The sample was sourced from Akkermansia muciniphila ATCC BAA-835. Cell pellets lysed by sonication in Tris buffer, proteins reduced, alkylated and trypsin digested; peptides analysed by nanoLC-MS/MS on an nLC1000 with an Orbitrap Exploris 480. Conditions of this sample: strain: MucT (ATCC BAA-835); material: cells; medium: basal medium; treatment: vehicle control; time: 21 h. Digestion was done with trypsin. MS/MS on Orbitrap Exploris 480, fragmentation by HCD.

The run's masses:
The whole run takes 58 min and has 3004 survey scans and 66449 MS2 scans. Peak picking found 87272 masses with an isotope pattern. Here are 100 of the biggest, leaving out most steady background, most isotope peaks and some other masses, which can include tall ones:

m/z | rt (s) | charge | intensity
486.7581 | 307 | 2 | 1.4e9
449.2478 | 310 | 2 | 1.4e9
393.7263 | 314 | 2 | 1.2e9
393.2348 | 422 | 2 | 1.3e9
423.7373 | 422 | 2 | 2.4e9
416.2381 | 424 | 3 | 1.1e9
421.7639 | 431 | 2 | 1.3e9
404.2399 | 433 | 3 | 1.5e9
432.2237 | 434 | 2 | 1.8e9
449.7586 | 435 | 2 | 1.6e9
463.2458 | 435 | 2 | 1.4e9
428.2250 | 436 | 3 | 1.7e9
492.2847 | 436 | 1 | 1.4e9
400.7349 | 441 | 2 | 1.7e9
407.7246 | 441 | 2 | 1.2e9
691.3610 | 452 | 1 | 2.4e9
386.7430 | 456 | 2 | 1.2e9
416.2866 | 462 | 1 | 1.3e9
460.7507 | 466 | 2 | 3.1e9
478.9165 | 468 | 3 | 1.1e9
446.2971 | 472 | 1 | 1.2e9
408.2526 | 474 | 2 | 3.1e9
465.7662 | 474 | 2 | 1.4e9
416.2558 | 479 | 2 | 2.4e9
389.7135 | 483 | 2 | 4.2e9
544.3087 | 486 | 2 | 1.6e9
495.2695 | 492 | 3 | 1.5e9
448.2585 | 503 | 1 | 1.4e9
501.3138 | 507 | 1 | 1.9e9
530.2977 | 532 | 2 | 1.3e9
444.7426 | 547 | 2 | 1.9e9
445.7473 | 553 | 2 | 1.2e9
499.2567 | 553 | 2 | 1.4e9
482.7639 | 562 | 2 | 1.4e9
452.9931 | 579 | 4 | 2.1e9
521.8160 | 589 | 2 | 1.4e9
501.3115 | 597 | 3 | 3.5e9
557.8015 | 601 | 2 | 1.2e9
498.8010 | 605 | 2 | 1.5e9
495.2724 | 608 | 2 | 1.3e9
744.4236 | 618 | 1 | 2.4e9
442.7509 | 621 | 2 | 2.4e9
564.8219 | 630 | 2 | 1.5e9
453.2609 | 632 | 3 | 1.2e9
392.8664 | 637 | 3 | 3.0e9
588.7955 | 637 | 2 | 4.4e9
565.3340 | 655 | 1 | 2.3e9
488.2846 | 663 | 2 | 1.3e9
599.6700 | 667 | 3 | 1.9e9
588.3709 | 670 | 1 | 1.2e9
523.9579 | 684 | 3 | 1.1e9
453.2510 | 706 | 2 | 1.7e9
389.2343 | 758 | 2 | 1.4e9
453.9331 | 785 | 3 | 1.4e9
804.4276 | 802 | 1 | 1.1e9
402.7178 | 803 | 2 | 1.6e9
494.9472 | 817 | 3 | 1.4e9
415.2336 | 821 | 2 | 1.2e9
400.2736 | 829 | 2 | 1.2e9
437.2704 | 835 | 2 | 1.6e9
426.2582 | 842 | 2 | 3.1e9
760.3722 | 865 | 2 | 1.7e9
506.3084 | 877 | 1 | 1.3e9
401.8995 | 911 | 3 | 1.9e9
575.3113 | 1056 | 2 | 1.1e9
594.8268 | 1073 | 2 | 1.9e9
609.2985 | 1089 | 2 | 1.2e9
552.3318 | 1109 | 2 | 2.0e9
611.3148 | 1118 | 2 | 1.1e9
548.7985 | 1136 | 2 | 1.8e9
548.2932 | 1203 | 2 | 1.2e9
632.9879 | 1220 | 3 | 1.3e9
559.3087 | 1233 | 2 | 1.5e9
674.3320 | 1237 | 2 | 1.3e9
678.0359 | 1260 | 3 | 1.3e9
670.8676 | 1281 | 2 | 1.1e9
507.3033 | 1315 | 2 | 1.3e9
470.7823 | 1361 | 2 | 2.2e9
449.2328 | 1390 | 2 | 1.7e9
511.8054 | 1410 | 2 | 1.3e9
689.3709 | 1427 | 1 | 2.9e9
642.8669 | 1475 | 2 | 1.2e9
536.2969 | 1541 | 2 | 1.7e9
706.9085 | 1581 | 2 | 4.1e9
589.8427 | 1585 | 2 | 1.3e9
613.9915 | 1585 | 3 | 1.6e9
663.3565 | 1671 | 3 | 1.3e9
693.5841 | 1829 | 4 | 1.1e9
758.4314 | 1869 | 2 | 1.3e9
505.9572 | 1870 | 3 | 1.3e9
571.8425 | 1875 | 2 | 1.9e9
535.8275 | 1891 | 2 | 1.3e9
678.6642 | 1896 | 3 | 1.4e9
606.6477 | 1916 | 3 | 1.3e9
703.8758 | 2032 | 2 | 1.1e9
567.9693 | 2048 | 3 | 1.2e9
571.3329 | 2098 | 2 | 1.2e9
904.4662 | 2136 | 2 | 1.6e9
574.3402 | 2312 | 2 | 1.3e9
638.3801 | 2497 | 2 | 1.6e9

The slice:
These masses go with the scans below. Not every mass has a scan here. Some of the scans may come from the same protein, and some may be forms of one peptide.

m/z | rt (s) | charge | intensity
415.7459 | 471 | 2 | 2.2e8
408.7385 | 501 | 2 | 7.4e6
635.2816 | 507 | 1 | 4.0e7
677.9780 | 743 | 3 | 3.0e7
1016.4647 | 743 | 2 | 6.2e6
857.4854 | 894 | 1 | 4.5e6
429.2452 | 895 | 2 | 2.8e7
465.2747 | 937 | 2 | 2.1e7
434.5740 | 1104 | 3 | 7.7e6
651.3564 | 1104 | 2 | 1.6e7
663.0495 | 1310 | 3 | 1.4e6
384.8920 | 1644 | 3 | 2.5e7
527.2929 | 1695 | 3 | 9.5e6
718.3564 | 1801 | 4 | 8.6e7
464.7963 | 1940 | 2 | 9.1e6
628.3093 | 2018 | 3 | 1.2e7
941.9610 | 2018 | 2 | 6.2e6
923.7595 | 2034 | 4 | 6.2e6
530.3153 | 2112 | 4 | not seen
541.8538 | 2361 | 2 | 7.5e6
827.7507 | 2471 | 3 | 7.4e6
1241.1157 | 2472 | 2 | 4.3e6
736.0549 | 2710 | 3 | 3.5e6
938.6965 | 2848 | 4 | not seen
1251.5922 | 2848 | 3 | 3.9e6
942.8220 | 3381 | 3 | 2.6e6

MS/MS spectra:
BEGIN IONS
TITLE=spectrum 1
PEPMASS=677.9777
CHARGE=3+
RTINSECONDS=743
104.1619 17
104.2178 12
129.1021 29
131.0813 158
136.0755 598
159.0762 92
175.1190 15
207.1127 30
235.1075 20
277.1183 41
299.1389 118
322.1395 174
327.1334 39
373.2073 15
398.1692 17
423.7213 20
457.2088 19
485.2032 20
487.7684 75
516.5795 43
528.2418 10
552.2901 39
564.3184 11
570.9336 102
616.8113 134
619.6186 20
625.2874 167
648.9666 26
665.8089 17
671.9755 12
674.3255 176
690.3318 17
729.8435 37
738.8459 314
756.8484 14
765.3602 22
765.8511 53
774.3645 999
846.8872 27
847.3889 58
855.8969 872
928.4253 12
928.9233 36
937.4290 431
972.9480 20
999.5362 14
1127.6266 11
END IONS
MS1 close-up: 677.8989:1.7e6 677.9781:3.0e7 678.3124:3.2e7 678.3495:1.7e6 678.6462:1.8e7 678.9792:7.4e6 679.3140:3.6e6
Explained peaks: y1 +R (175.1190); y6 (690.3318); y7^2+ +R (423.7213); y8^2+ +K (487.7684); y9^2+ +E (552.2901); y10^2+ +E (616.8113); y11^2+ +D (674.3255); y12^2+ +E (738.8459); y13^2+ +A (774.3645); y14^2+ +Y (855.8969); y14^3+ (570.9336); y15^2+ +Y (937.4290); y15^3+ (625.2874); y16^2+ +A (972.9480); y16^3+ (648.9666); b2 +SA (159.0762); b3 +Y (322.1395); b4 +Y (485.2032); y11-NH3^2+ (665.8089); y12-H2O^2+ (729.8435); y13-H2O^2+ (765.3602); y13-NH3^2+ (765.8511); y14-H2O^2+ (846.8872); y14-NH3^2+ (847.3889); y15-H2O^2+ (928.4253); y15-NH3^2+ (928.9233); a2 (131.0813); a4 (457.2088); p-H2O^3+ (671.9755); int AY-CO (207.1127); int AY (235.1075); int YY-CO (299.1389); int YY (327.1334); int AYY (398.1692); Imm-Y (136.0755)
Candidate: SAYYAEDEEKRQQMAGR
How sure: confident
Also possible: nothing close
Protein: Replicative DNA helicase (Amuc_0427, B2UNF3)

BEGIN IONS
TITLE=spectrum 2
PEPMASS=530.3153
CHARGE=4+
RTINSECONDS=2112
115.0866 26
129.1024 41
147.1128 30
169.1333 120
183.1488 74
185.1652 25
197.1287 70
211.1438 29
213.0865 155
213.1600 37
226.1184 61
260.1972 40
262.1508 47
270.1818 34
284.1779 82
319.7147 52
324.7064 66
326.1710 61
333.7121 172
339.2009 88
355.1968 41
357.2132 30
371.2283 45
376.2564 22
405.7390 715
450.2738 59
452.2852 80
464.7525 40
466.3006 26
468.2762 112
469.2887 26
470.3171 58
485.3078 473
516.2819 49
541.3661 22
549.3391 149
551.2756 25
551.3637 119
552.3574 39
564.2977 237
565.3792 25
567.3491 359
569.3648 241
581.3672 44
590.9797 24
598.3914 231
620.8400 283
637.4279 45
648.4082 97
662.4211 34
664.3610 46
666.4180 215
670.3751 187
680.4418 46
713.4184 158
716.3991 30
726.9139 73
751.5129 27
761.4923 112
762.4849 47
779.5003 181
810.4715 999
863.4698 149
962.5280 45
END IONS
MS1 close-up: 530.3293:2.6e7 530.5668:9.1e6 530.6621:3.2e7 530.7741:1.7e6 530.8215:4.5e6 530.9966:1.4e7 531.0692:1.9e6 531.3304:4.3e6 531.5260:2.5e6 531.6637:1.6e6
Explained peaks: y2 +SR (262.1508); y8^2+ (464.7525); y10^2+ +AQ (564.2977); y11^2+ +L (620.8400); y12^2+ +V (670.3751); y13^2+ +I (726.9139); b3 +ELK (371.2283); b5 +VP (567.3491); b5^2+ (284.1779); b6 +V (666.4180); b6^2+ (333.7121); b7 +I (779.5003); b4-H2O (452.2852); b5-H2O (549.3391); b6-H2O (648.4082); b6-H2O^2+ (324.7064); b7-H2O (761.4923)
Candidate: ELKVPVIVLAQLNRGPESR
How sure: fairly confident
Also possible: nothing close
Protein: Replicative DNA helicase (Amuc_0427, B2UNF3)
Further peaks fit a co-eluting peptide: EKIVVPIPDIPQLK (3+), giving y1 (147.1128); y2 (260.1972); y4 (485.3078); b5 (569.3648); y5 (598.3914); y6 (713.4184); y7 (810.4715)

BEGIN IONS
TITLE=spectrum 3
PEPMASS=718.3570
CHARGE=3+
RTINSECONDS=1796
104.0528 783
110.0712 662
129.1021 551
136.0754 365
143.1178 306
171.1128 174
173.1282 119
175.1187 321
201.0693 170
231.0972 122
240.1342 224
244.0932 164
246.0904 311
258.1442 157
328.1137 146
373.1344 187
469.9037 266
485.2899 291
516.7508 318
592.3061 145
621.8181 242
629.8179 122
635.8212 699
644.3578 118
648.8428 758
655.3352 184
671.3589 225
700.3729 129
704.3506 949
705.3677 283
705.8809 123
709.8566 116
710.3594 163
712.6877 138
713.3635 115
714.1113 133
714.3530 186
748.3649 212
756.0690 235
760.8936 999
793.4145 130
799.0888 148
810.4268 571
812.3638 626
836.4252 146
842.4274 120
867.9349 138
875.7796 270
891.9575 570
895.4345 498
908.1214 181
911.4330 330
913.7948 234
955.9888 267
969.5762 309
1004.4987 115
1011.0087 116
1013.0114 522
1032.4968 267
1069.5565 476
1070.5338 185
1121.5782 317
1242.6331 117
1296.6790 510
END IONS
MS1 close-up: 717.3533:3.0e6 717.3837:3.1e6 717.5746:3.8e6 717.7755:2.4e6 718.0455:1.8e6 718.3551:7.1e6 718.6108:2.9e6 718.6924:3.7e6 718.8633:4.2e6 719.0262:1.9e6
Explained peaks: y1 +R (175.1187); y6 (748.3649); y7 +F (895.4345); y8 +H (1032.4968); y8^2+ (516.7508); y10 +PL (1242.6331); y10^2+ (621.8181); y11^2+ +V (671.3589); b8 (812.3638); b9 +V (911.4330); b11 +PL (1121.5782); b12^2+ +H (629.8179); y18-H2O^2+ (1011.0087); p-NH3^3+ (712.6877); Imm-M (104.0528); Imm-H (110.0712)
Candidate: NRNGPTGDVPLHFEAELMR
How sure: fairly confident
Also possible: nothing close
Protein: Replicative DNA helicase (Amuc_0427, B2UNF3)

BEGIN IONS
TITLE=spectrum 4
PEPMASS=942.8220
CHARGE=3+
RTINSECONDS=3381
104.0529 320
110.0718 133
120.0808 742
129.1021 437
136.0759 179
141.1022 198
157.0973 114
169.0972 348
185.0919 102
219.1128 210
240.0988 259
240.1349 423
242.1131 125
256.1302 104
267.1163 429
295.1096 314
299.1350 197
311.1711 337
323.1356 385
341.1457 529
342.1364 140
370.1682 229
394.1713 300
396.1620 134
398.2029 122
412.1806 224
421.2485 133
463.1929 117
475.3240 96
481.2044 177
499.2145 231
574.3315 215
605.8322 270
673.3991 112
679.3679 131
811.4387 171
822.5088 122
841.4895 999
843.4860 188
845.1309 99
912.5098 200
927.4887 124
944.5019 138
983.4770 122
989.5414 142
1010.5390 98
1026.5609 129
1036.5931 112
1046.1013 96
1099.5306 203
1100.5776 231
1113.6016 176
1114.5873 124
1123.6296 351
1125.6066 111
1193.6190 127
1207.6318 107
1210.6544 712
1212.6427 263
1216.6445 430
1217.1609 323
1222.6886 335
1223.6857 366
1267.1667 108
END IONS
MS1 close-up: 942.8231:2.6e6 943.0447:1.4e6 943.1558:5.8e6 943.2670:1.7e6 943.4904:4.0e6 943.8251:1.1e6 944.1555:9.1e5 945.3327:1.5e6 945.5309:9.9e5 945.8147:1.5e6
Explained peaks: y4 (475.3240); y7 +SFI (822.5088); y9 +DV (1036.5931); y10 +S (1123.6296); y11 +V (1222.6886); b2 +YM (295.1096); b3 +T (396.1620); y1-H2O (129.1021); y22-NH3^2+ (1207.6318); a2 (267.1163); Imm-M (104.0529); Imm-F (120.0808); Imm-Y (136.0759); y11 13C (1223.6857)
Candidate: YMTPEDIGEQVDLIVSDVSFISLKK
How sure: fairly confident
Also possible: nothing close
Protein: Hemolysin A (Amuc_1825, B2UN32)

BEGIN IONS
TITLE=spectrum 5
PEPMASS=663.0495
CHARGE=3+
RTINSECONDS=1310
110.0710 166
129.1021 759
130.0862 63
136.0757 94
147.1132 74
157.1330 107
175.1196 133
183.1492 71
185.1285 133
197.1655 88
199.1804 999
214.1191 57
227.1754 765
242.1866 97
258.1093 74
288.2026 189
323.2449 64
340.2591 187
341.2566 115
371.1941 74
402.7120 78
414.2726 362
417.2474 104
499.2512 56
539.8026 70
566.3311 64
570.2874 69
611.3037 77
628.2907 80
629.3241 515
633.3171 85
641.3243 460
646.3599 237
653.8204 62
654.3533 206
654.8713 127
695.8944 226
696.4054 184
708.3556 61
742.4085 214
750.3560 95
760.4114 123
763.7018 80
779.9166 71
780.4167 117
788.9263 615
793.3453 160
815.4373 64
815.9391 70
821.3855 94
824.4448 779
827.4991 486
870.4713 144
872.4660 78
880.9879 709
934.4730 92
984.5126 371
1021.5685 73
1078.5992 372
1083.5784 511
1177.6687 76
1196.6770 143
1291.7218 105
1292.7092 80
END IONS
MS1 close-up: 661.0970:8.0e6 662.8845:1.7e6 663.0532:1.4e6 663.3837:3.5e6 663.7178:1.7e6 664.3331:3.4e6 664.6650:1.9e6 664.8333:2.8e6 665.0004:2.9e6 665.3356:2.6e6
Explained peaks: y1 +K (147.1132); y4 +PGL (414.2726); y8 (827.4991); y11 +GGH (1078.5992); y11^2+ (539.8026); y12 +V (1177.6687); y13 +N (1291.7218); y13^2+ (646.3599); y14^2+ +V (695.8944); y15^2+ +E (760.4114); y16^2+ +G (788.9263); y17^2+ +A (824.4448); y18^2+ +I (880.9879); b2 +LI (227.1754); b3 +I (340.2591); y1-H2O (129.1021); y1-NH3 (130.0862); y16-H2O^2+ (779.9166); y16-NH3^2+ (780.4167); y17-H2O^2+ (815.4373); y17-NH3^2+ (815.9391); y18-NH3^2+ (872.4660); a2 (199.1804); int IA-CO (157.1330); int IA (185.1285); int VN (214.1191); int AGE (258.1093); int IAGE (371.1941); Imm-H (110.0710)
Candidate: LIIAGEVNVGGHPSTKPGLK
How sure: confident
Also possible: nothing close
Protein: Hemolysin A (Amuc_1825, B2UN32)
Further peaks fit a co-eluting peptide: KIVNQLPDELR (2+), giving y1 (175.1196); b2 (242.1866); y2 (288.2026); b3 (341.2566); y3 (417.2474); y5 (629.3241); y6 (742.4085); y7 (870.4713); y8 (984.5126); y9 (1083.5784)

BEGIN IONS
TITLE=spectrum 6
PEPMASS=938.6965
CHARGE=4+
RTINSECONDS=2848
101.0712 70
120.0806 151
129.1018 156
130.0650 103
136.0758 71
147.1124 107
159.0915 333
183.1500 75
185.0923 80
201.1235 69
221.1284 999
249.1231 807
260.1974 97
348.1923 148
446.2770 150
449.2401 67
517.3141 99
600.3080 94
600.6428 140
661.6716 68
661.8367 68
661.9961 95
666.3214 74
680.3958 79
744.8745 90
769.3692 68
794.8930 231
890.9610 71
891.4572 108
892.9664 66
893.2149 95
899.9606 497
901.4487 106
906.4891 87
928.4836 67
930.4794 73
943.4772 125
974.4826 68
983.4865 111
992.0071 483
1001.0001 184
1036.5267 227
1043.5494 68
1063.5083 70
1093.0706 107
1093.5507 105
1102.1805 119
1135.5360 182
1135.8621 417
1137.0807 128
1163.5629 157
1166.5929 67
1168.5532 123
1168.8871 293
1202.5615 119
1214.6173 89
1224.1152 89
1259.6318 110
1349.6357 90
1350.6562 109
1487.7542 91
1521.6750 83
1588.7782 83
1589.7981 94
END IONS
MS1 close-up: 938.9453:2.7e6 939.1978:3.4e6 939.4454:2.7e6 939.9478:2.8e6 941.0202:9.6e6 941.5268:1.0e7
Explained peaks: y1 +K (147.1124); y2 +L (260.1974); y3 +W (446.2770); y4 +A (517.3141); y10 (1214.6173); y13 +GTD (1487.7542); y14 +T (1588.7782); y14^2+ (794.8930); y16^2+ +PI (899.9606); y16^3+ (600.3080); y17^2+ +S (943.4772); y18^2+ +P (992.0071); y18^3+ (661.6716); y28^3+ (1063.5083); y30^3+ +TD (1135.5360); y31^3+ +V (1168.5532); b2 +TF (249.1231); b3 +V (348.1923); b4 +T (449.2401); b10 (1163.5629); b11 +W (1349.6357); b13^2+ +MG (769.3692); b32^3+ (1202.5615); y1-H2O (129.1018); y16-H2O^2+ (890.9610); y16-NH3^2+ (891.4572); y18-NH3^2+ (983.4865); b11-H2O^2+ (666.3214); a2 (221.1284); int PS (185.0923); int VT (201.1235); Imm-F (120.0806); Imm-W (159.0915); y16^3+ 13C (600.6428); y30^3+ 13C (1135.8621); y31^3+ 13C (1168.8871)
Candidate: TFVTDELNRSWMGCEPSPITGTDGNHEFLAWLK
How sure: confident
Also possible: nothing close
Protein: Hemolysin A (Amuc_1825, B2UN32)

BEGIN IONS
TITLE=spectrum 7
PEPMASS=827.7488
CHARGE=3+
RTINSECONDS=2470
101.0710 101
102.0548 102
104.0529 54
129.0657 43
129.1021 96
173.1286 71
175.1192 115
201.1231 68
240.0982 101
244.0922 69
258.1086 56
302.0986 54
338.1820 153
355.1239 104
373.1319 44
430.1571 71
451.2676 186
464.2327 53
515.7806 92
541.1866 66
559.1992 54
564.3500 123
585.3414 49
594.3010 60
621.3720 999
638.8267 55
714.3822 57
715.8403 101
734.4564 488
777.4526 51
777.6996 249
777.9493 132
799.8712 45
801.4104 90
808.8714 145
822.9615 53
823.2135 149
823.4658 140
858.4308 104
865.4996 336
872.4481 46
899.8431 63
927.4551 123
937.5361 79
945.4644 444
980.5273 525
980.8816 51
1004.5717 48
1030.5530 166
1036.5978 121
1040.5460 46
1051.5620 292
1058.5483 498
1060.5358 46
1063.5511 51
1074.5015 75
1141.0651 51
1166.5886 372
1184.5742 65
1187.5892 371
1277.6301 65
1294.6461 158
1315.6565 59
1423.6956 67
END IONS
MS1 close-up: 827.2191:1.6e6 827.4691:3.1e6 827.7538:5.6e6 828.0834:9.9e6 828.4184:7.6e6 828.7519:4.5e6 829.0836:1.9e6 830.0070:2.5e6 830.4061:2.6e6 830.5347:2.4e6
Explained peaks: y1 +R (175.1192); y2 +Y (338.1820); y3 +L (451.2676); y4 +L (564.3500); y5 +G (621.3720); y6 +I (734.4564); y7 +M (865.4996); y8 +D (980.5273); y9 +A (1051.5620); y10 +D (1166.5886); y11 +Q (1294.6461); y12 +E (1423.6956); y20^2+ (1141.0651); y21^2+ +S (1184.5742); b2 +IS (201.1231); b5 +DLR (585.3414); b6 +E (714.3822); b7 +S (801.4104); b8 +G (858.4308); b9 +S (945.4644); b10 +I (1058.5483); b11 +E (1187.5892); b11^2+ (594.3010); b12 +Q (1315.6565); b13^2+ +D (715.8403); b15^2+ +AD (808.8714); y11-NH3 (1277.6301); y11-H2O^2+ (638.8267); b9-H2O (927.4551); b9-H2O^2+ (464.2327); b10-H2O (1040.5460); b15-H2O^2+ (799.8712); a2 (173.1286); a10 (1030.5530); int EQ-H2O (240.0982); int QD (244.0922); int EQ (258.1086); int DAD (302.0986); int QDAD (430.1571); Imm-Q (101.0710); Imm-E (102.0548); Imm-M (104.0529)
Candidate: ISDLRESGSIEQDADMIGLLYR
How sure: confident
Also possible: nothing close
Protein: Replicative DNA helicase (Amuc_0427, B2UNF3)

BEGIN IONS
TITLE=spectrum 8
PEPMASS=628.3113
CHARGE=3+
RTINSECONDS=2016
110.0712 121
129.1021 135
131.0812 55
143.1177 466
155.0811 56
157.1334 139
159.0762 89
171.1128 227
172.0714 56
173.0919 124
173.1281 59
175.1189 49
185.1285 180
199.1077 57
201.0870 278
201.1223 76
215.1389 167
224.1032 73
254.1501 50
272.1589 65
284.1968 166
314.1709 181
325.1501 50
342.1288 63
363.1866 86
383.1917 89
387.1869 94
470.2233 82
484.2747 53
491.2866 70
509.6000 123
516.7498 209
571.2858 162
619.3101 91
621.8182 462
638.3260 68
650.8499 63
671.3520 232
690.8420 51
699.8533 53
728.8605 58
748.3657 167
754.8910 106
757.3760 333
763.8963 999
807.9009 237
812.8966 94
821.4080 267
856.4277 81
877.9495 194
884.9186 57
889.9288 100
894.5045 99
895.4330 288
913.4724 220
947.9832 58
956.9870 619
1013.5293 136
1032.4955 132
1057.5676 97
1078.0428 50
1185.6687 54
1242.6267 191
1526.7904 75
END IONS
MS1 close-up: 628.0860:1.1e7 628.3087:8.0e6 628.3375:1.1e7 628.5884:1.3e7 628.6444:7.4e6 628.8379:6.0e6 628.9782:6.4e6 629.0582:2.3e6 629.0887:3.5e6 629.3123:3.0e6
Against scan 3, this peptide measures about 270.14 Da lighter. The peaks in common include scan 3's y1, y6, y7, y8, y8^2+, y10, y10^2+ and y11^2+.
Explained peaks: y1 +R (175.1189); y6 (748.3657); y7 +F (895.4330); y8 +H (1032.4955); y8^2+ (516.7498); y10 +PL (1242.6267); y10^2+ (621.8182); y11^2+ +V (671.3520); y12^2+ +D (728.8605); y13^2+ +G (757.3760); y14^2+ +T (807.9009); y15^2+ +P (856.4277); y15^3+ (571.2858); b2 +NG (172.0714); int AEL (314.1709); int PTGDV (470.2233); Imm-H (110.0712)
Candidate: NGPTGDVPLHFEAELMR
How sure: confident
Also possible: nothing close
Protein: Replicative DNA helicase (Amuc_0427, B2UNF3)
Further peaks fit a co-eluting peptide: GLIAEISALDPEDKYGFAKKSEK (4+), giving b2 (171.1128); b3 (284.1968); y3 (363.1866); b5 (484.2747); y8 (894.5045); y9 (1057.5676); y10 (1185.6687); y13 (1526.7904)

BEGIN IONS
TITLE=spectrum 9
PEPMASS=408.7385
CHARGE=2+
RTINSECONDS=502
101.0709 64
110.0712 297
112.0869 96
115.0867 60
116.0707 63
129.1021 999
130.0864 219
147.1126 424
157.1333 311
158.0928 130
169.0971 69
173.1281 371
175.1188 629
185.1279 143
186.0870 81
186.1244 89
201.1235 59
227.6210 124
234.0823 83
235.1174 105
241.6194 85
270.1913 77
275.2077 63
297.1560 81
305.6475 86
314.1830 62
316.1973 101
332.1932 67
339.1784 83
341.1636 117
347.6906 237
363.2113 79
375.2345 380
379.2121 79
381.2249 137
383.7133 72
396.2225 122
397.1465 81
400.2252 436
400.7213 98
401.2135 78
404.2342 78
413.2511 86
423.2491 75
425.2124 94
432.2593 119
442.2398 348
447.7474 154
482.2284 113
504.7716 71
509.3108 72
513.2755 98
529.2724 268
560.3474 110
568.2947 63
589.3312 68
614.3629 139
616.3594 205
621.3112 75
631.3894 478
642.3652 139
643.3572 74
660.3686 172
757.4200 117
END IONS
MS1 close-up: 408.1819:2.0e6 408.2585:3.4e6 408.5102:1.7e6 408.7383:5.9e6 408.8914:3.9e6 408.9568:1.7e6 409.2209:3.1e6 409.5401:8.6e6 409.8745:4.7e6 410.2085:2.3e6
Explained peaks: y1 +R (175.1188); y3 +SI (375.2345); y5 +VD (589.3312); y6 +A (660.3686); b4 (442.2398); b5 +S (529.2724); y1-NH3 (158.0928); y2-H2O (270.1913); b4-NH3 (425.2124); p-NH3^2+ (400.2252); Imm-R-NH3 (112.0869)
Candidate: RAVDSIR
How sure: confident
Also possible: nothing close
Protein: Hemolysin A (Amuc_1825, B2UN32)

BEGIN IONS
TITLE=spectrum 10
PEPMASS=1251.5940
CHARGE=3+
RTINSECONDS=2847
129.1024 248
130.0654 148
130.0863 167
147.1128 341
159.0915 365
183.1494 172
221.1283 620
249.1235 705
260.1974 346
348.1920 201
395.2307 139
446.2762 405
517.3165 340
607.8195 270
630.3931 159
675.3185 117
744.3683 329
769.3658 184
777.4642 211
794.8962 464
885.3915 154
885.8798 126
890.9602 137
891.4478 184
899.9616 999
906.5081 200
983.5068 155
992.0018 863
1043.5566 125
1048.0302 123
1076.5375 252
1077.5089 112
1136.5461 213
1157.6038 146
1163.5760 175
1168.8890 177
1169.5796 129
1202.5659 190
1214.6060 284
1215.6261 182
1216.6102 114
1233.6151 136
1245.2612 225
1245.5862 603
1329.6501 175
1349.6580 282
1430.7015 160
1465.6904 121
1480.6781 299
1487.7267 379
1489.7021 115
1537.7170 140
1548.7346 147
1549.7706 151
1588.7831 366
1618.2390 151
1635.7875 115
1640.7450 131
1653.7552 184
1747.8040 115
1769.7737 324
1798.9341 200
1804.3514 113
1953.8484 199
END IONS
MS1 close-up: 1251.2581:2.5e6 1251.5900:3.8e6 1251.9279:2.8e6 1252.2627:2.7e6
Explained peaks: y1 +K (147.1128); y2 +L (260.1974); y3 +W (446.2762); y4 +A (517.3165); y5 +L (630.3931); y6 +F (777.4642); y7 +E (906.5081); y8 +H (1043.5566); y9 +N (1157.6038); y10^2+ +G (607.8195); y11 +D (1329.6501); y12 +T (1430.7015); y13 +G (1487.7267); y13^2+ (744.3683); y14 +T (1588.7831); y14^2+ (794.8962); y16 +PI (1798.9341); y16^2+ (899.9616); y18^2+ +PS (992.0018); y21^2+ +GCE (1136.5461); b2 +TF (249.1235); b3 +V (348.1920); b9 (1076.5375); b10 +S (1163.5760); b11 +W (1349.6580); b11^2+ (675.3185); b12 +M (1480.6781); b13 +G (1537.7170); b13^2+ (769.3658); b14 +C (1640.7450); b15 +E (1769.7737); b15^2+ (885.3915); b17 +PS (1953.8484); b29^2+ (1618.2390); b30^2+ +A (1653.7552); y1-H2O (129.1024); y1-NH3 (130.0863); y16-H2O^2+ (890.9602); y16-NH3^2+ (891.4478); y18-NH3^2+ (983.5068); y19-NH3^2+ (1048.0302); a2 (221.1283); p-H2O^3+ (1245.2612); p-NH3^3+ (1245.5862); int PSPI (395.2307); Imm-W (159.0915)
Candidate: TFVTDELNRSWMGCEPSPITGTDGNHEFLAWLK with an M+1 precursor
How sure: confident
Also possible: nothing close
Protein: Hemolysin A (Amuc_1825, B2UN32)

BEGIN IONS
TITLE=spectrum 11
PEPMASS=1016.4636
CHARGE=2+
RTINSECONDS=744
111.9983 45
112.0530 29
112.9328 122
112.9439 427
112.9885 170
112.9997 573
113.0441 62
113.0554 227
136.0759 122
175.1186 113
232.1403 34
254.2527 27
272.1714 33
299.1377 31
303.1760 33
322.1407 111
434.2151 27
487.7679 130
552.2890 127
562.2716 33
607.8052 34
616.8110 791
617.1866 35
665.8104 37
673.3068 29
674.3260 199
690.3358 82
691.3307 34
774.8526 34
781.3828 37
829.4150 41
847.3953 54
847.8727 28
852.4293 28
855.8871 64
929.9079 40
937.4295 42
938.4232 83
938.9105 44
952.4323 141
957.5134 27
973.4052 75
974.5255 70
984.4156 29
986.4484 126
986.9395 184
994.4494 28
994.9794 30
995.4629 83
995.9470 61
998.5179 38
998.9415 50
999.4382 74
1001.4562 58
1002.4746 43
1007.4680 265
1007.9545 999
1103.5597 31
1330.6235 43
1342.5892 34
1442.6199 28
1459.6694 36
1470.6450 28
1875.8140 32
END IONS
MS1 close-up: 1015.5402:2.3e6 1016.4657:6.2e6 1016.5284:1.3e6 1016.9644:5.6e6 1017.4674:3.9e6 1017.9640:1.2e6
Same neutral mass as scan 1, at another charge and at about the same time. Recurring here: scan 1's y1, y6, y8^2+, y9^2+, y10^2+, y11^2+, y14^2+ and y15^2+.
Explained peaks: y1 +R (175.1186); y2 +G (232.1403); y3 +A (303.1760); y4 +M (434.2151); y5 +Q (562.2716); y6 +Q (690.3358); y8 +KR (974.5255); y8^2+ (487.7679); y9 +E (1103.5597); y9^2+ (552.2890); y10^2+ +E (616.8110); y11^2+ +D (674.3260); y14^2+ +YAE (855.8871); y15^2+ +Y (937.4295); b3 +SAY (322.1407); b11 (1342.5892); b12 +Q (1470.6450); y6-NH3 (673.3068); y7-NH3 (829.4150); y8-NH3 (957.5134); y10-H2O^2+ (607.8052); y11-NH3 (1330.6235); y11-NH3^2+ (665.8104); y12-NH3 (1459.6694); y14-NH3^2+ (847.3953); p-H2O^2+ (1007.4680); p-NH3^2+ (1007.9545); Imm-Y (136.0759)
Candidate: SAYYAEDEEKRQQMAGR
How sure: confident
Also possible: nothing close
Protein: Replicative DNA helicase (Amuc_0427, B2UNF3)

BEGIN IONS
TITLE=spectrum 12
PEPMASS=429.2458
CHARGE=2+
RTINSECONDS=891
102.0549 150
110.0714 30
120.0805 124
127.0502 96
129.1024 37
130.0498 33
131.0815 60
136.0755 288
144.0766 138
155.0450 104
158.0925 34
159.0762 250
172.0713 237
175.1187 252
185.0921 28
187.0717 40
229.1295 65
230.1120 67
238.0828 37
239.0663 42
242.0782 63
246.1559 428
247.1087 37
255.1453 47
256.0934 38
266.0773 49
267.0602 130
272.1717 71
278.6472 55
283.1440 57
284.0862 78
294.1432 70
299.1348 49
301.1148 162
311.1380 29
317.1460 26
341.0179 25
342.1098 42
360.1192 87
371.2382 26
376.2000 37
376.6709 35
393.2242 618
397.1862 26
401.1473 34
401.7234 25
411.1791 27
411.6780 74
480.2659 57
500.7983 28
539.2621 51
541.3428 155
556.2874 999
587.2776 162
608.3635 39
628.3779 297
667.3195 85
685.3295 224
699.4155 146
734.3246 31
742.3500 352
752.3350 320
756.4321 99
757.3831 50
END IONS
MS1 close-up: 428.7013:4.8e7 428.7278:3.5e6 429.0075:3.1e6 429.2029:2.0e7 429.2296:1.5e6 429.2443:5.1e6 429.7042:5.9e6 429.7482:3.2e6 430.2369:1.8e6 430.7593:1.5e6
Explained peaks: y1 +R (175.1187); y2 +P (272.1717); y3 +V (371.2382); y5 +LG (541.3428); y6 +S (628.3779); y7 +A (699.4155); y8 +G (756.4321); b2 +TG (159.0762); b3 +A (230.1120); b4 +S (317.1460); y1-NH3 (158.0925); y2-NH3 (255.1453); b4-H2O (299.1348); a2 (131.0815)
Candidate: TGASLGVPR
How sure: confident
Also possible: nothing close
Protein: Replicative DNA helicase (Amuc_0427, B2UNF3)
Further peaks fit a co-eluting peptide: NGEYFAR (2+), giving b2 (172.0713); y2 (246.1559); b3 (301.1148); y3 (393.2242); y4 (556.2874); y5 (685.3295); y6 (742.3500)

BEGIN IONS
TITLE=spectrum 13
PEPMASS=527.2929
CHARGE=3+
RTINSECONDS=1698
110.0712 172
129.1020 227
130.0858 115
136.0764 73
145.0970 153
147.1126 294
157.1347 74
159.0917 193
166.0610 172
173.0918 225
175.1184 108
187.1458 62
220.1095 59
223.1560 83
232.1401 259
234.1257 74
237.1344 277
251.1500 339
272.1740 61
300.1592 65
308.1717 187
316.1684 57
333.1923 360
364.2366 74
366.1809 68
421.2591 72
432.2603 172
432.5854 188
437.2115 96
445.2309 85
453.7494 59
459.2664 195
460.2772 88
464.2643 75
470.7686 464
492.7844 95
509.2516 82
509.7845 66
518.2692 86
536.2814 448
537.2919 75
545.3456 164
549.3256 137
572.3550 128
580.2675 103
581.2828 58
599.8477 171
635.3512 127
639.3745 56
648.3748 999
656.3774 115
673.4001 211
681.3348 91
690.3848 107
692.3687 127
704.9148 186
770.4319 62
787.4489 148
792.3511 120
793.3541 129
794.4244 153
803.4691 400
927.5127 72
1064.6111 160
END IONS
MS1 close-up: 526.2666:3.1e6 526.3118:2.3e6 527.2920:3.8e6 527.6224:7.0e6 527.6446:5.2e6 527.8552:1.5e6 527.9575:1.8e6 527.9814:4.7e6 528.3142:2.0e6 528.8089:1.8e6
Explained peaks: y1 +K (147.1126); y2 +W (333.1923); y3 +V (432.2603); y4 +L (545.3456); y5 +Q (673.4001); y6 +N (787.4489); b2 +VH (237.1344); b3 +A (308.1717); b4 +I (421.2591); b5 +D (536.2814); b6 +V (635.3512); b7 +G (692.3687); b10^2+ +TNQ (518.2692); y1-H2O (129.1020); y1-NH3 (130.0858); y2-NH3 (316.1684); y5-NH3 (656.3774); y8-H2O (927.5127); b9-H2O^2+ (445.2309); int HAID (437.2115); Imm-H (110.0712); Imm-W (159.0917)
Candidate: VHAIDVGTNQLVWK
How sure: confident
Also possible: nothing close
Protein: Hemolysin A (Amuc_1825, B2UN32)

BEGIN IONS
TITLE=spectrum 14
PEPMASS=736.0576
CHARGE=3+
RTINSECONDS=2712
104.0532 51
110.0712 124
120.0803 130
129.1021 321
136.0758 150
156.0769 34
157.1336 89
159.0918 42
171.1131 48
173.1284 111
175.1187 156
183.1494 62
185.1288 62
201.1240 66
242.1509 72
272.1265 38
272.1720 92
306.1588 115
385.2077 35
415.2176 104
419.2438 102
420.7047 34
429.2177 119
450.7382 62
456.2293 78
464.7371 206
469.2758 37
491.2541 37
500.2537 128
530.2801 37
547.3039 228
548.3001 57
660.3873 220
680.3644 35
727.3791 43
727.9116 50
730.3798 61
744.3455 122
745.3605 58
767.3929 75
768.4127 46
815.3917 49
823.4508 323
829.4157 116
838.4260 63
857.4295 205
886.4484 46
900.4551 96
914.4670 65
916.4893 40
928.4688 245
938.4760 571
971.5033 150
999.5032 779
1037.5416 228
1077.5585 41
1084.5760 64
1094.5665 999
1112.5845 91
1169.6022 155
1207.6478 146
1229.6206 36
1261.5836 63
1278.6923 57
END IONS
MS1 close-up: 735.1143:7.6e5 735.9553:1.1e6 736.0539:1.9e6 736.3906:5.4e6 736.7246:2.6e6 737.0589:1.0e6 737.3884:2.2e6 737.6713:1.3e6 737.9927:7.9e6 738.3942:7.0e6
Explained peaks: y1 +R (175.1187); y2 +M (306.1588); y3 +L (419.2438); y4 +Q (547.3039); y5 +L (660.3873); y6 +Y (823.4508); y7 +D (938.4760); y8 +V (1037.5416); y9 +G (1094.5665); y10 +I (1207.6478); y11 +A (1278.6923); b7 (744.3455); b8 +L (857.4295); b8^2+ (429.2177); b9 +A (928.4688); b9^2+ (464.7371); b10 +A (999.5032); b10^2+ (500.2537); b11 +I (1112.5845); b12 +G (1169.6022); y4-NH3 (530.2801); b8-NH3^2+ (420.7047); b9-NH3^2+ (456.2293); b10-H2O^2+ (491.2541); a10 (971.5033); p-NH3^3+ (730.3798); int LA-CO (157.1336); int GL (171.1131); int LA (185.1288); int LQ (242.1509); int GVD (272.1265); int IGVD (385.2077); Imm-M (104.0532); Imm-Y (136.0758)
Candidate: VMRDQGGLAAIGVDYLQLMR
How sure: confident
Also possible: nothing close
Protein: Replicative DNA helicase (Amuc_0427, B2UNF3)

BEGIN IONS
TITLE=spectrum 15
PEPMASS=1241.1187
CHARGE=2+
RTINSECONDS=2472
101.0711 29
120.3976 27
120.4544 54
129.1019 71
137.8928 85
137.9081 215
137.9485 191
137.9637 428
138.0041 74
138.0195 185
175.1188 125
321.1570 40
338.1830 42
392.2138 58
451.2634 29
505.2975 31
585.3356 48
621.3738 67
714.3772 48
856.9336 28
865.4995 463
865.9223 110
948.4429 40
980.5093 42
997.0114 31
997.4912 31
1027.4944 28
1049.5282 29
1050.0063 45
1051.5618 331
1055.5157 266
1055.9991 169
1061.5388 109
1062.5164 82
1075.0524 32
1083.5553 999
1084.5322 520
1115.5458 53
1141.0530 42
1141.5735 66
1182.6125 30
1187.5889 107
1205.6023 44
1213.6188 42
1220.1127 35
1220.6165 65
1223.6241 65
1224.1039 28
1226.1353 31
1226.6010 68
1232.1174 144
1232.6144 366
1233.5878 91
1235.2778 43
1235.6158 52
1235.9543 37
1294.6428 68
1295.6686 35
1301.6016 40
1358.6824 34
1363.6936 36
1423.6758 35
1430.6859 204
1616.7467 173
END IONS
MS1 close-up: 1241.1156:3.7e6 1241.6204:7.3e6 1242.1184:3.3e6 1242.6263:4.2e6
The same neutral mass as scan 7, in a different charge state and at about the same time. The peaks in common include scan 7's y3, y5, y7, y8, y9, y11, y12 and y20^2+.
Explained peaks: y1 +R (175.1188); y2 +Y (338.1830); y3 +L (451.2634); y5 +GL (621.3738); y7 +MI (865.4995); y8 +D (980.5093); y9 +A (1051.5618); y11 +QD (1294.6428); y12 +E (1423.6758); y19^2+ (1083.5553); y20^2+ +D (1141.0530); b5 (585.3356); b6 +E (714.3772); b11 (1187.5889); b13 +QD (1430.6859); b15 +AD (1616.7467); y2-NH3 (321.1570); y19-NH3^2+ (1075.0524); p-H2O^2+ (1232.1174); p-NH3^2+ (1232.6144); Imm-Q (101.0711)
Candidate: ISDLRESGSIEQDADMIGLLYR
How sure: confident
Also possible: nothing close
Protein: Replicative DNA helicase (Amuc_0427, B2UNF3)

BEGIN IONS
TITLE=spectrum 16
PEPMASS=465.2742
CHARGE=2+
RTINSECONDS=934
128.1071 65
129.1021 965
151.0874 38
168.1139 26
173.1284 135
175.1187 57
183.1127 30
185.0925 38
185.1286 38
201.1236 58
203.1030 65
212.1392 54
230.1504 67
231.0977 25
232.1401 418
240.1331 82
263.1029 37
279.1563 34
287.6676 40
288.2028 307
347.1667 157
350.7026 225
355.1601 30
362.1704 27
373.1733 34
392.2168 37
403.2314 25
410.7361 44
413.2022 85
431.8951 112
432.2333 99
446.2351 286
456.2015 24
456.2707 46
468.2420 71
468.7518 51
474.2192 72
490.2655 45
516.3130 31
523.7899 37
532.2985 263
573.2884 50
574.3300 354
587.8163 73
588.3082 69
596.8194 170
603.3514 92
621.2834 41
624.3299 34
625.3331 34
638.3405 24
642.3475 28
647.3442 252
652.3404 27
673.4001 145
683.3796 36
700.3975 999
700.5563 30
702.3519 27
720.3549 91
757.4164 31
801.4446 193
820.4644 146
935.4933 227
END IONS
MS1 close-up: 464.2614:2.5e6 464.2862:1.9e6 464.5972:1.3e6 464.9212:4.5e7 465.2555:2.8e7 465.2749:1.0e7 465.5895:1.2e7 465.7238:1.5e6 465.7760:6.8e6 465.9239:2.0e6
Explained peaks: y1 +R (175.1187); y2 +L (288.2028); y3 +D (403.2314); y4 +L (516.3130); y5 +S (603.3514); y6 +P (700.3975); y6^2+ (350.7026); y7 +T (801.4446); b2 +KT (230.1504); b6 (642.3475); y7-H2O^2+ (392.2168); b2-H2O (212.1392); b6-H2O (624.3299); p-H2O^2+ (456.2707); int PSLD (413.2022)
Candidate: KTPSLDLR
How sure: confident
Also possible: nothing close
Protein: Replicative DNA helicase (Amuc_0427, B2UNF3)
Further peaks fit a co-eluting peptide: VTEKDFVKVDGR (3+), giving b2 (201.1236); y2 (232.1401); y3 (347.1667); y4 (446.2351); b5 (573.2884); y5 (574.3300); y6 (673.4001); b6 (720.3549); y7 (820.4644); y8 (935.4933)

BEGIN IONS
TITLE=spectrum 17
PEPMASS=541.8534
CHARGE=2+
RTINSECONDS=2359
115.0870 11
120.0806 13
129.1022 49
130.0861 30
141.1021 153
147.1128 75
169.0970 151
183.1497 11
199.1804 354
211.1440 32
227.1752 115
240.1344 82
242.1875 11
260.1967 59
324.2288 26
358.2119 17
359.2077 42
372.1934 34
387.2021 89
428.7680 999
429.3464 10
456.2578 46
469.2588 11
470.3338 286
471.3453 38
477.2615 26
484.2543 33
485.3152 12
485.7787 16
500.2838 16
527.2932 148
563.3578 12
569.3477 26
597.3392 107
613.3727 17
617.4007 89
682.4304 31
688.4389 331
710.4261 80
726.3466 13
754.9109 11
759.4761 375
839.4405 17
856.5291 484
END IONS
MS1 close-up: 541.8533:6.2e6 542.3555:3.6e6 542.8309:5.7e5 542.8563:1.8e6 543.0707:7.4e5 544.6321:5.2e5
Explained peaks: y1 +K (147.1128); y2 +L (260.1967); y4 +PL (470.3338); y5 +F (617.4007); y6 +A (688.4389); y7 +A (759.4761); y8 +P (856.5291); y8^2+ (428.7680); y9^2+ +L (485.3152); b2 +IL (227.1752); b3 +P (324.2288); b6 +AAF (613.3727); b7 +P (710.4261); y1-H2O (129.1022); y1-NH3 (130.0861); y2-H2O (242.1875); a2 (199.1804); a7 (682.4304); int PA-CO (141.1021); int PA (169.0970); int LP-CO (183.1497); int LP (211.1440); int PAA (240.1344); int FPL (358.2119); int PAAF (387.2021); int PAAFP (484.2543); int PAAFPL (597.3392); Imm-F (120.0806)
Candidate: ILPAAFPLLK
How sure: confident
Also possible: nothing close
Protein: Hemolysin A (Amuc_1825, B2UN32)

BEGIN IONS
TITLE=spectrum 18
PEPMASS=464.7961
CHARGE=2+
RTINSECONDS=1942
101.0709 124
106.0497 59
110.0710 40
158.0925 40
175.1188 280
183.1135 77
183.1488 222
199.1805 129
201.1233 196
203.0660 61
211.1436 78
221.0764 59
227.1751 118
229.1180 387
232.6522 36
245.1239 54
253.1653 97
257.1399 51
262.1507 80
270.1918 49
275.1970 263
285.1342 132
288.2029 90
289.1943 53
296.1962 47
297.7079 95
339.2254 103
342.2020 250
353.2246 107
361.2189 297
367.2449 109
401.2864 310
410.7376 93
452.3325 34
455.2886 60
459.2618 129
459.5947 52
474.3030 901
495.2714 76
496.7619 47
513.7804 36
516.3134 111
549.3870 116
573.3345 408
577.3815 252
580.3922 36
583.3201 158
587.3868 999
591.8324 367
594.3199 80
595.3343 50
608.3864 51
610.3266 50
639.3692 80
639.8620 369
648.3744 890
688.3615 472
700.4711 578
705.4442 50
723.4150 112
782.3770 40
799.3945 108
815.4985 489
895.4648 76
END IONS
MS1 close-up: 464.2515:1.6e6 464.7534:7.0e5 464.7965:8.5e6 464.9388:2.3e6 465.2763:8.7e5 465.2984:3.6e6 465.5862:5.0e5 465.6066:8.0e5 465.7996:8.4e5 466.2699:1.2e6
Explained peaks: y1 +R (175.1188); y2 +S (262.1507); y3 +V (361.2189); y4 +L (474.3030); y5 +L (587.3868); y6 +I (700.4711); y7 +D (815.4985); b2 +LD (229.1180); b3 +I (342.2020); b4 +L (455.2886); y1-NH3 (158.0925); y2-NH3 (245.1239); a2 (201.1233); int IL-CO (199.1805); int IL (227.1751)
Candidate: LDILLVSR
How sure: confident
Also possible: nothing close
Protein: Hemolysin A (Amuc_1825, B2UN32)

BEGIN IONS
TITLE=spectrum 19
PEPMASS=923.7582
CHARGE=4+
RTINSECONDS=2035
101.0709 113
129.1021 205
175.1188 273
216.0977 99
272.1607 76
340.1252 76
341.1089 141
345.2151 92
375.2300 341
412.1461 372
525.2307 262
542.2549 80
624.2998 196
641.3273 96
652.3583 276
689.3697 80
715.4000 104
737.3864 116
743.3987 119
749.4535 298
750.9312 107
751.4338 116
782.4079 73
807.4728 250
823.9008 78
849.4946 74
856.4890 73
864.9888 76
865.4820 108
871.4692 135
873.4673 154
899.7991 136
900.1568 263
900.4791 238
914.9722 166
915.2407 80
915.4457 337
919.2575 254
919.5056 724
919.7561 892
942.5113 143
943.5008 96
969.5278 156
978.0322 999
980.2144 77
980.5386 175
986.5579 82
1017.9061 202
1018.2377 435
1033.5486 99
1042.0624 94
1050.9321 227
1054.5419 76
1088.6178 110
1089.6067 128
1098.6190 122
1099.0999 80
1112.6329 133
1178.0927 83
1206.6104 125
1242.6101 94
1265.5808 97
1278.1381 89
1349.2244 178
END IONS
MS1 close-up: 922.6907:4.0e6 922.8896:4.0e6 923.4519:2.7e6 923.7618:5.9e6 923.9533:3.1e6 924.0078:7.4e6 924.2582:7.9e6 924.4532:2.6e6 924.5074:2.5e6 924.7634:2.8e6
Explained peaks: y1 +R (175.1188); y6 (749.4535); y6^2+ (375.2300); y14^2+ (750.9312); y15^2+ +I (807.4728); y16^2+ +D (864.9888); y18^2+ +PE (978.0322); y18^3+ (652.3583); y19^2+ +Q (1042.0624); y20^2+ +L (1098.6190); y24^2+ (1349.2244); y25^3+ +K (942.5113); y26^3+ +I (980.2144); y27^3+ +L (1017.9061); y28^3+ +V (1050.9321); y29^3+ +L (1088.6178); b6 (542.2549); b7 +V (641.3273); y18-NH3^2+ (969.5278); y19-NH3^2+ (1033.5486); y20-H2O^2+ (1089.6067); b4-H2O (340.1252); b4-NH3 (341.1089); b5-NH3 (412.1461); b6-NH3 (525.2307); b7-NH3 (624.2998); b8-NH3 (737.3864); b9-H2O (849.4946); a1 (101.0709); p-H2O^4+ (919.2575); p-NH3^4+ (919.5056); y14^2+ 13C (751.4338); p-NH3^4+ 13C (919.7561); y27^3+ 13C (1018.2377)
Candidate: QGGDALVLIKPQFELQPEDIGPGGIVRDPALHRR
How sure: fairly confident
Also possible: nothing close
Protein: Hemolysin A (Amuc_1825, B2UN32)
Further peaks fit a co-eluting peptide: NTAEGYNVATDKYEDLLSAGVVDPTK (3+), giving b2 (216.0977); y3 (345.2151); y7 (715.4000); y9 (873.4673); y10 (986.5579)

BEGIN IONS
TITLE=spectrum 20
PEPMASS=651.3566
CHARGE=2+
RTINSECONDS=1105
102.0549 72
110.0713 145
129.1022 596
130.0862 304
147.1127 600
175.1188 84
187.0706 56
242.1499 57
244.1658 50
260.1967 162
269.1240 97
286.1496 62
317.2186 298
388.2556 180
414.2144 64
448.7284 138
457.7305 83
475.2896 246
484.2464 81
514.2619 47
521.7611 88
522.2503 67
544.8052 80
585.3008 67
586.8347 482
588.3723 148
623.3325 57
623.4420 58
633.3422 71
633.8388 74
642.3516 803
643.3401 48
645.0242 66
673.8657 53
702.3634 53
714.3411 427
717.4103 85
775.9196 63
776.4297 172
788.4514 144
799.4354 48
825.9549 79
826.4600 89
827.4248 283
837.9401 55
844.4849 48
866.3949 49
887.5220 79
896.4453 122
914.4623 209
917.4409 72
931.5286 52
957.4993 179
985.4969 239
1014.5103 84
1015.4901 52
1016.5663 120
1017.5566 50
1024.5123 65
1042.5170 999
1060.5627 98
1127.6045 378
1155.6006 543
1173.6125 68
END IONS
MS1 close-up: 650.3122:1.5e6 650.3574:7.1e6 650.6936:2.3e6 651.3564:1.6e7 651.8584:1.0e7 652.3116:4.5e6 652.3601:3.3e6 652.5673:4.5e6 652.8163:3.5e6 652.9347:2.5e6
Explained peaks: y1 +K (147.1127); y2 +L (260.1967); y3 +G (317.2186); y4 +A (388.2556); y5 +S (475.2896); y6 +I (588.3723); y7 +E (717.4103); y8 +A (788.4514); y9 +V (887.5220); y10 +E (1016.5663); y11^2+ +R (586.8347); b2 +ER (286.1496); b4 +EV (514.2619); b5 +A (585.3008); b6 +E (714.3411); b7 +I (827.4248); b7^2+ (414.2144); b8 +S (914.4623); b8^2+ (457.7305); b9 +A (985.4969); b10 +G (1042.5170); b10^2+ (521.7611); b11 +L (1155.6006); y1-H2O (129.1022); y1-NH3 (130.0862); b2-NH3 (269.1240); b8-H2O (896.4453); b8-H2O^2+ (448.7284); b9-H2O^2+ (484.2464); b10-H2O (1024.5123); a1 (102.0549); a7 (799.4354); a9 (957.4993); a11 (1127.6045); p-H2O^2+ (642.3516); int AGL (242.1499)
Candidate: EREVAEISAGLK
How sure: confident
Also possible: nothing close
Protein: Replicative DNA helicase (Amuc_0427, B2UNF3)

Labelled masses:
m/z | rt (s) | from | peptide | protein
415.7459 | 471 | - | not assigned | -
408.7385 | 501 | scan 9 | RAVDSIR | Hemolysin A (B2UN32)
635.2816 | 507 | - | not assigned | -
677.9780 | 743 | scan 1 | SAYYAEDEEKRQQMAGR | Replicative DNA helicase (B2UNF3)
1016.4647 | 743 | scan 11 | SAYYAEDEEKRQQMAGR | Replicative DNA helicase (B2UNF3)
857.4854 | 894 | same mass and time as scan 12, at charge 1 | TGASLGVPR | Replicative DNA helicase (B2UNF3)
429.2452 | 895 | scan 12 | TGASLGVPR | Replicative DNA helicase (B2UNF3)
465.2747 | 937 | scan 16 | KTPSLDLR | Replicative DNA helicase (B2UNF3)
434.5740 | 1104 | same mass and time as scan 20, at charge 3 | EREVAEISAGLK | Replicative DNA helicase (B2UNF3)
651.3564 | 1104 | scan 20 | EREVAEISAGLK | Replicative DNA helicase (B2UNF3)
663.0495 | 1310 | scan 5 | LIIAGEVNVGGHPSTKPGLK | Hemolysin A (B2UN32)
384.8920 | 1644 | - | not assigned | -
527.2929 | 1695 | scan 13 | VHAIDVGTNQLVWK | Hemolysin A (B2UN32)
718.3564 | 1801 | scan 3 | NRNGPTGDVPLHFEAELMR | Replicative DNA helicase (B2UNF3)
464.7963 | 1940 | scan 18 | LDILLVSR | Hemolysin A (B2UN32)
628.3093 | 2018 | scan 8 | NGPTGDVPLHFEAELMR | Replicative DNA helicase (B2UNF3)
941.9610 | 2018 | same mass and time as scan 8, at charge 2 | NGPTGDVPLHFEAELMR | Replicative DNA helicase (B2UNF3)
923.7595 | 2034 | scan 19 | QGGDALVLIKPQFELQPEDIGPGGIVRDPALHRR | Hemolysin A (B2UN32)
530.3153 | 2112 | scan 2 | ELKVPVIVLAQLNRGPESR | Replicative DNA helicase (B2UNF3)
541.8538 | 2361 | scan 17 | ILPAAFPLLK | Hemolysin A (B2UN32)
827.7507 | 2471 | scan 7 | ISDLRESGSIEQDADMIGLLYR | Replicative DNA helicase (B2UNF3)
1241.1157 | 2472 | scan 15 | ISDLRESGSIEQDADMIGLLYR | Replicative DNA helicase (B2UNF3)
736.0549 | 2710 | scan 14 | VMRDQGGLAAIGVDYLQLMR | Replicative DNA helicase (B2UNF3)
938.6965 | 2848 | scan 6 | TFVTDELNRSWMGCEPSPITGTDGNHEFLAWLK | Hemolysin A (B2UN32)
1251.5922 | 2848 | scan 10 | TFVTDELNRSWMGCEPSPITGTDGNHEFLAWLK with an M+1 precursor | Hemolysin A (B2UN32)
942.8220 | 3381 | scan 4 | YMTPEDIGEQVDLIVSDVSFISLKK | Hemolysin A (B2UN32)

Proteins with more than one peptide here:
- Scans 1, 2, 3, 7, 8, 11, 12, 14, 15, 16 and 20: 9 peptides of Replicative DNA helicase (Amuc_0427, B2UNF3). These scans cover residues 21-28, 332-351, 362-373, 378-444 and 452-470 of its 484 residues.
- Scans 4, 5, 6, 9, 10, 13, 17, 18 and 19: 8 peptides of Hemolysin A (Amuc_1825, B2UN32). These scans cover residues 6-13, 25-44, 105-118 and 135-242 of its 242 residues.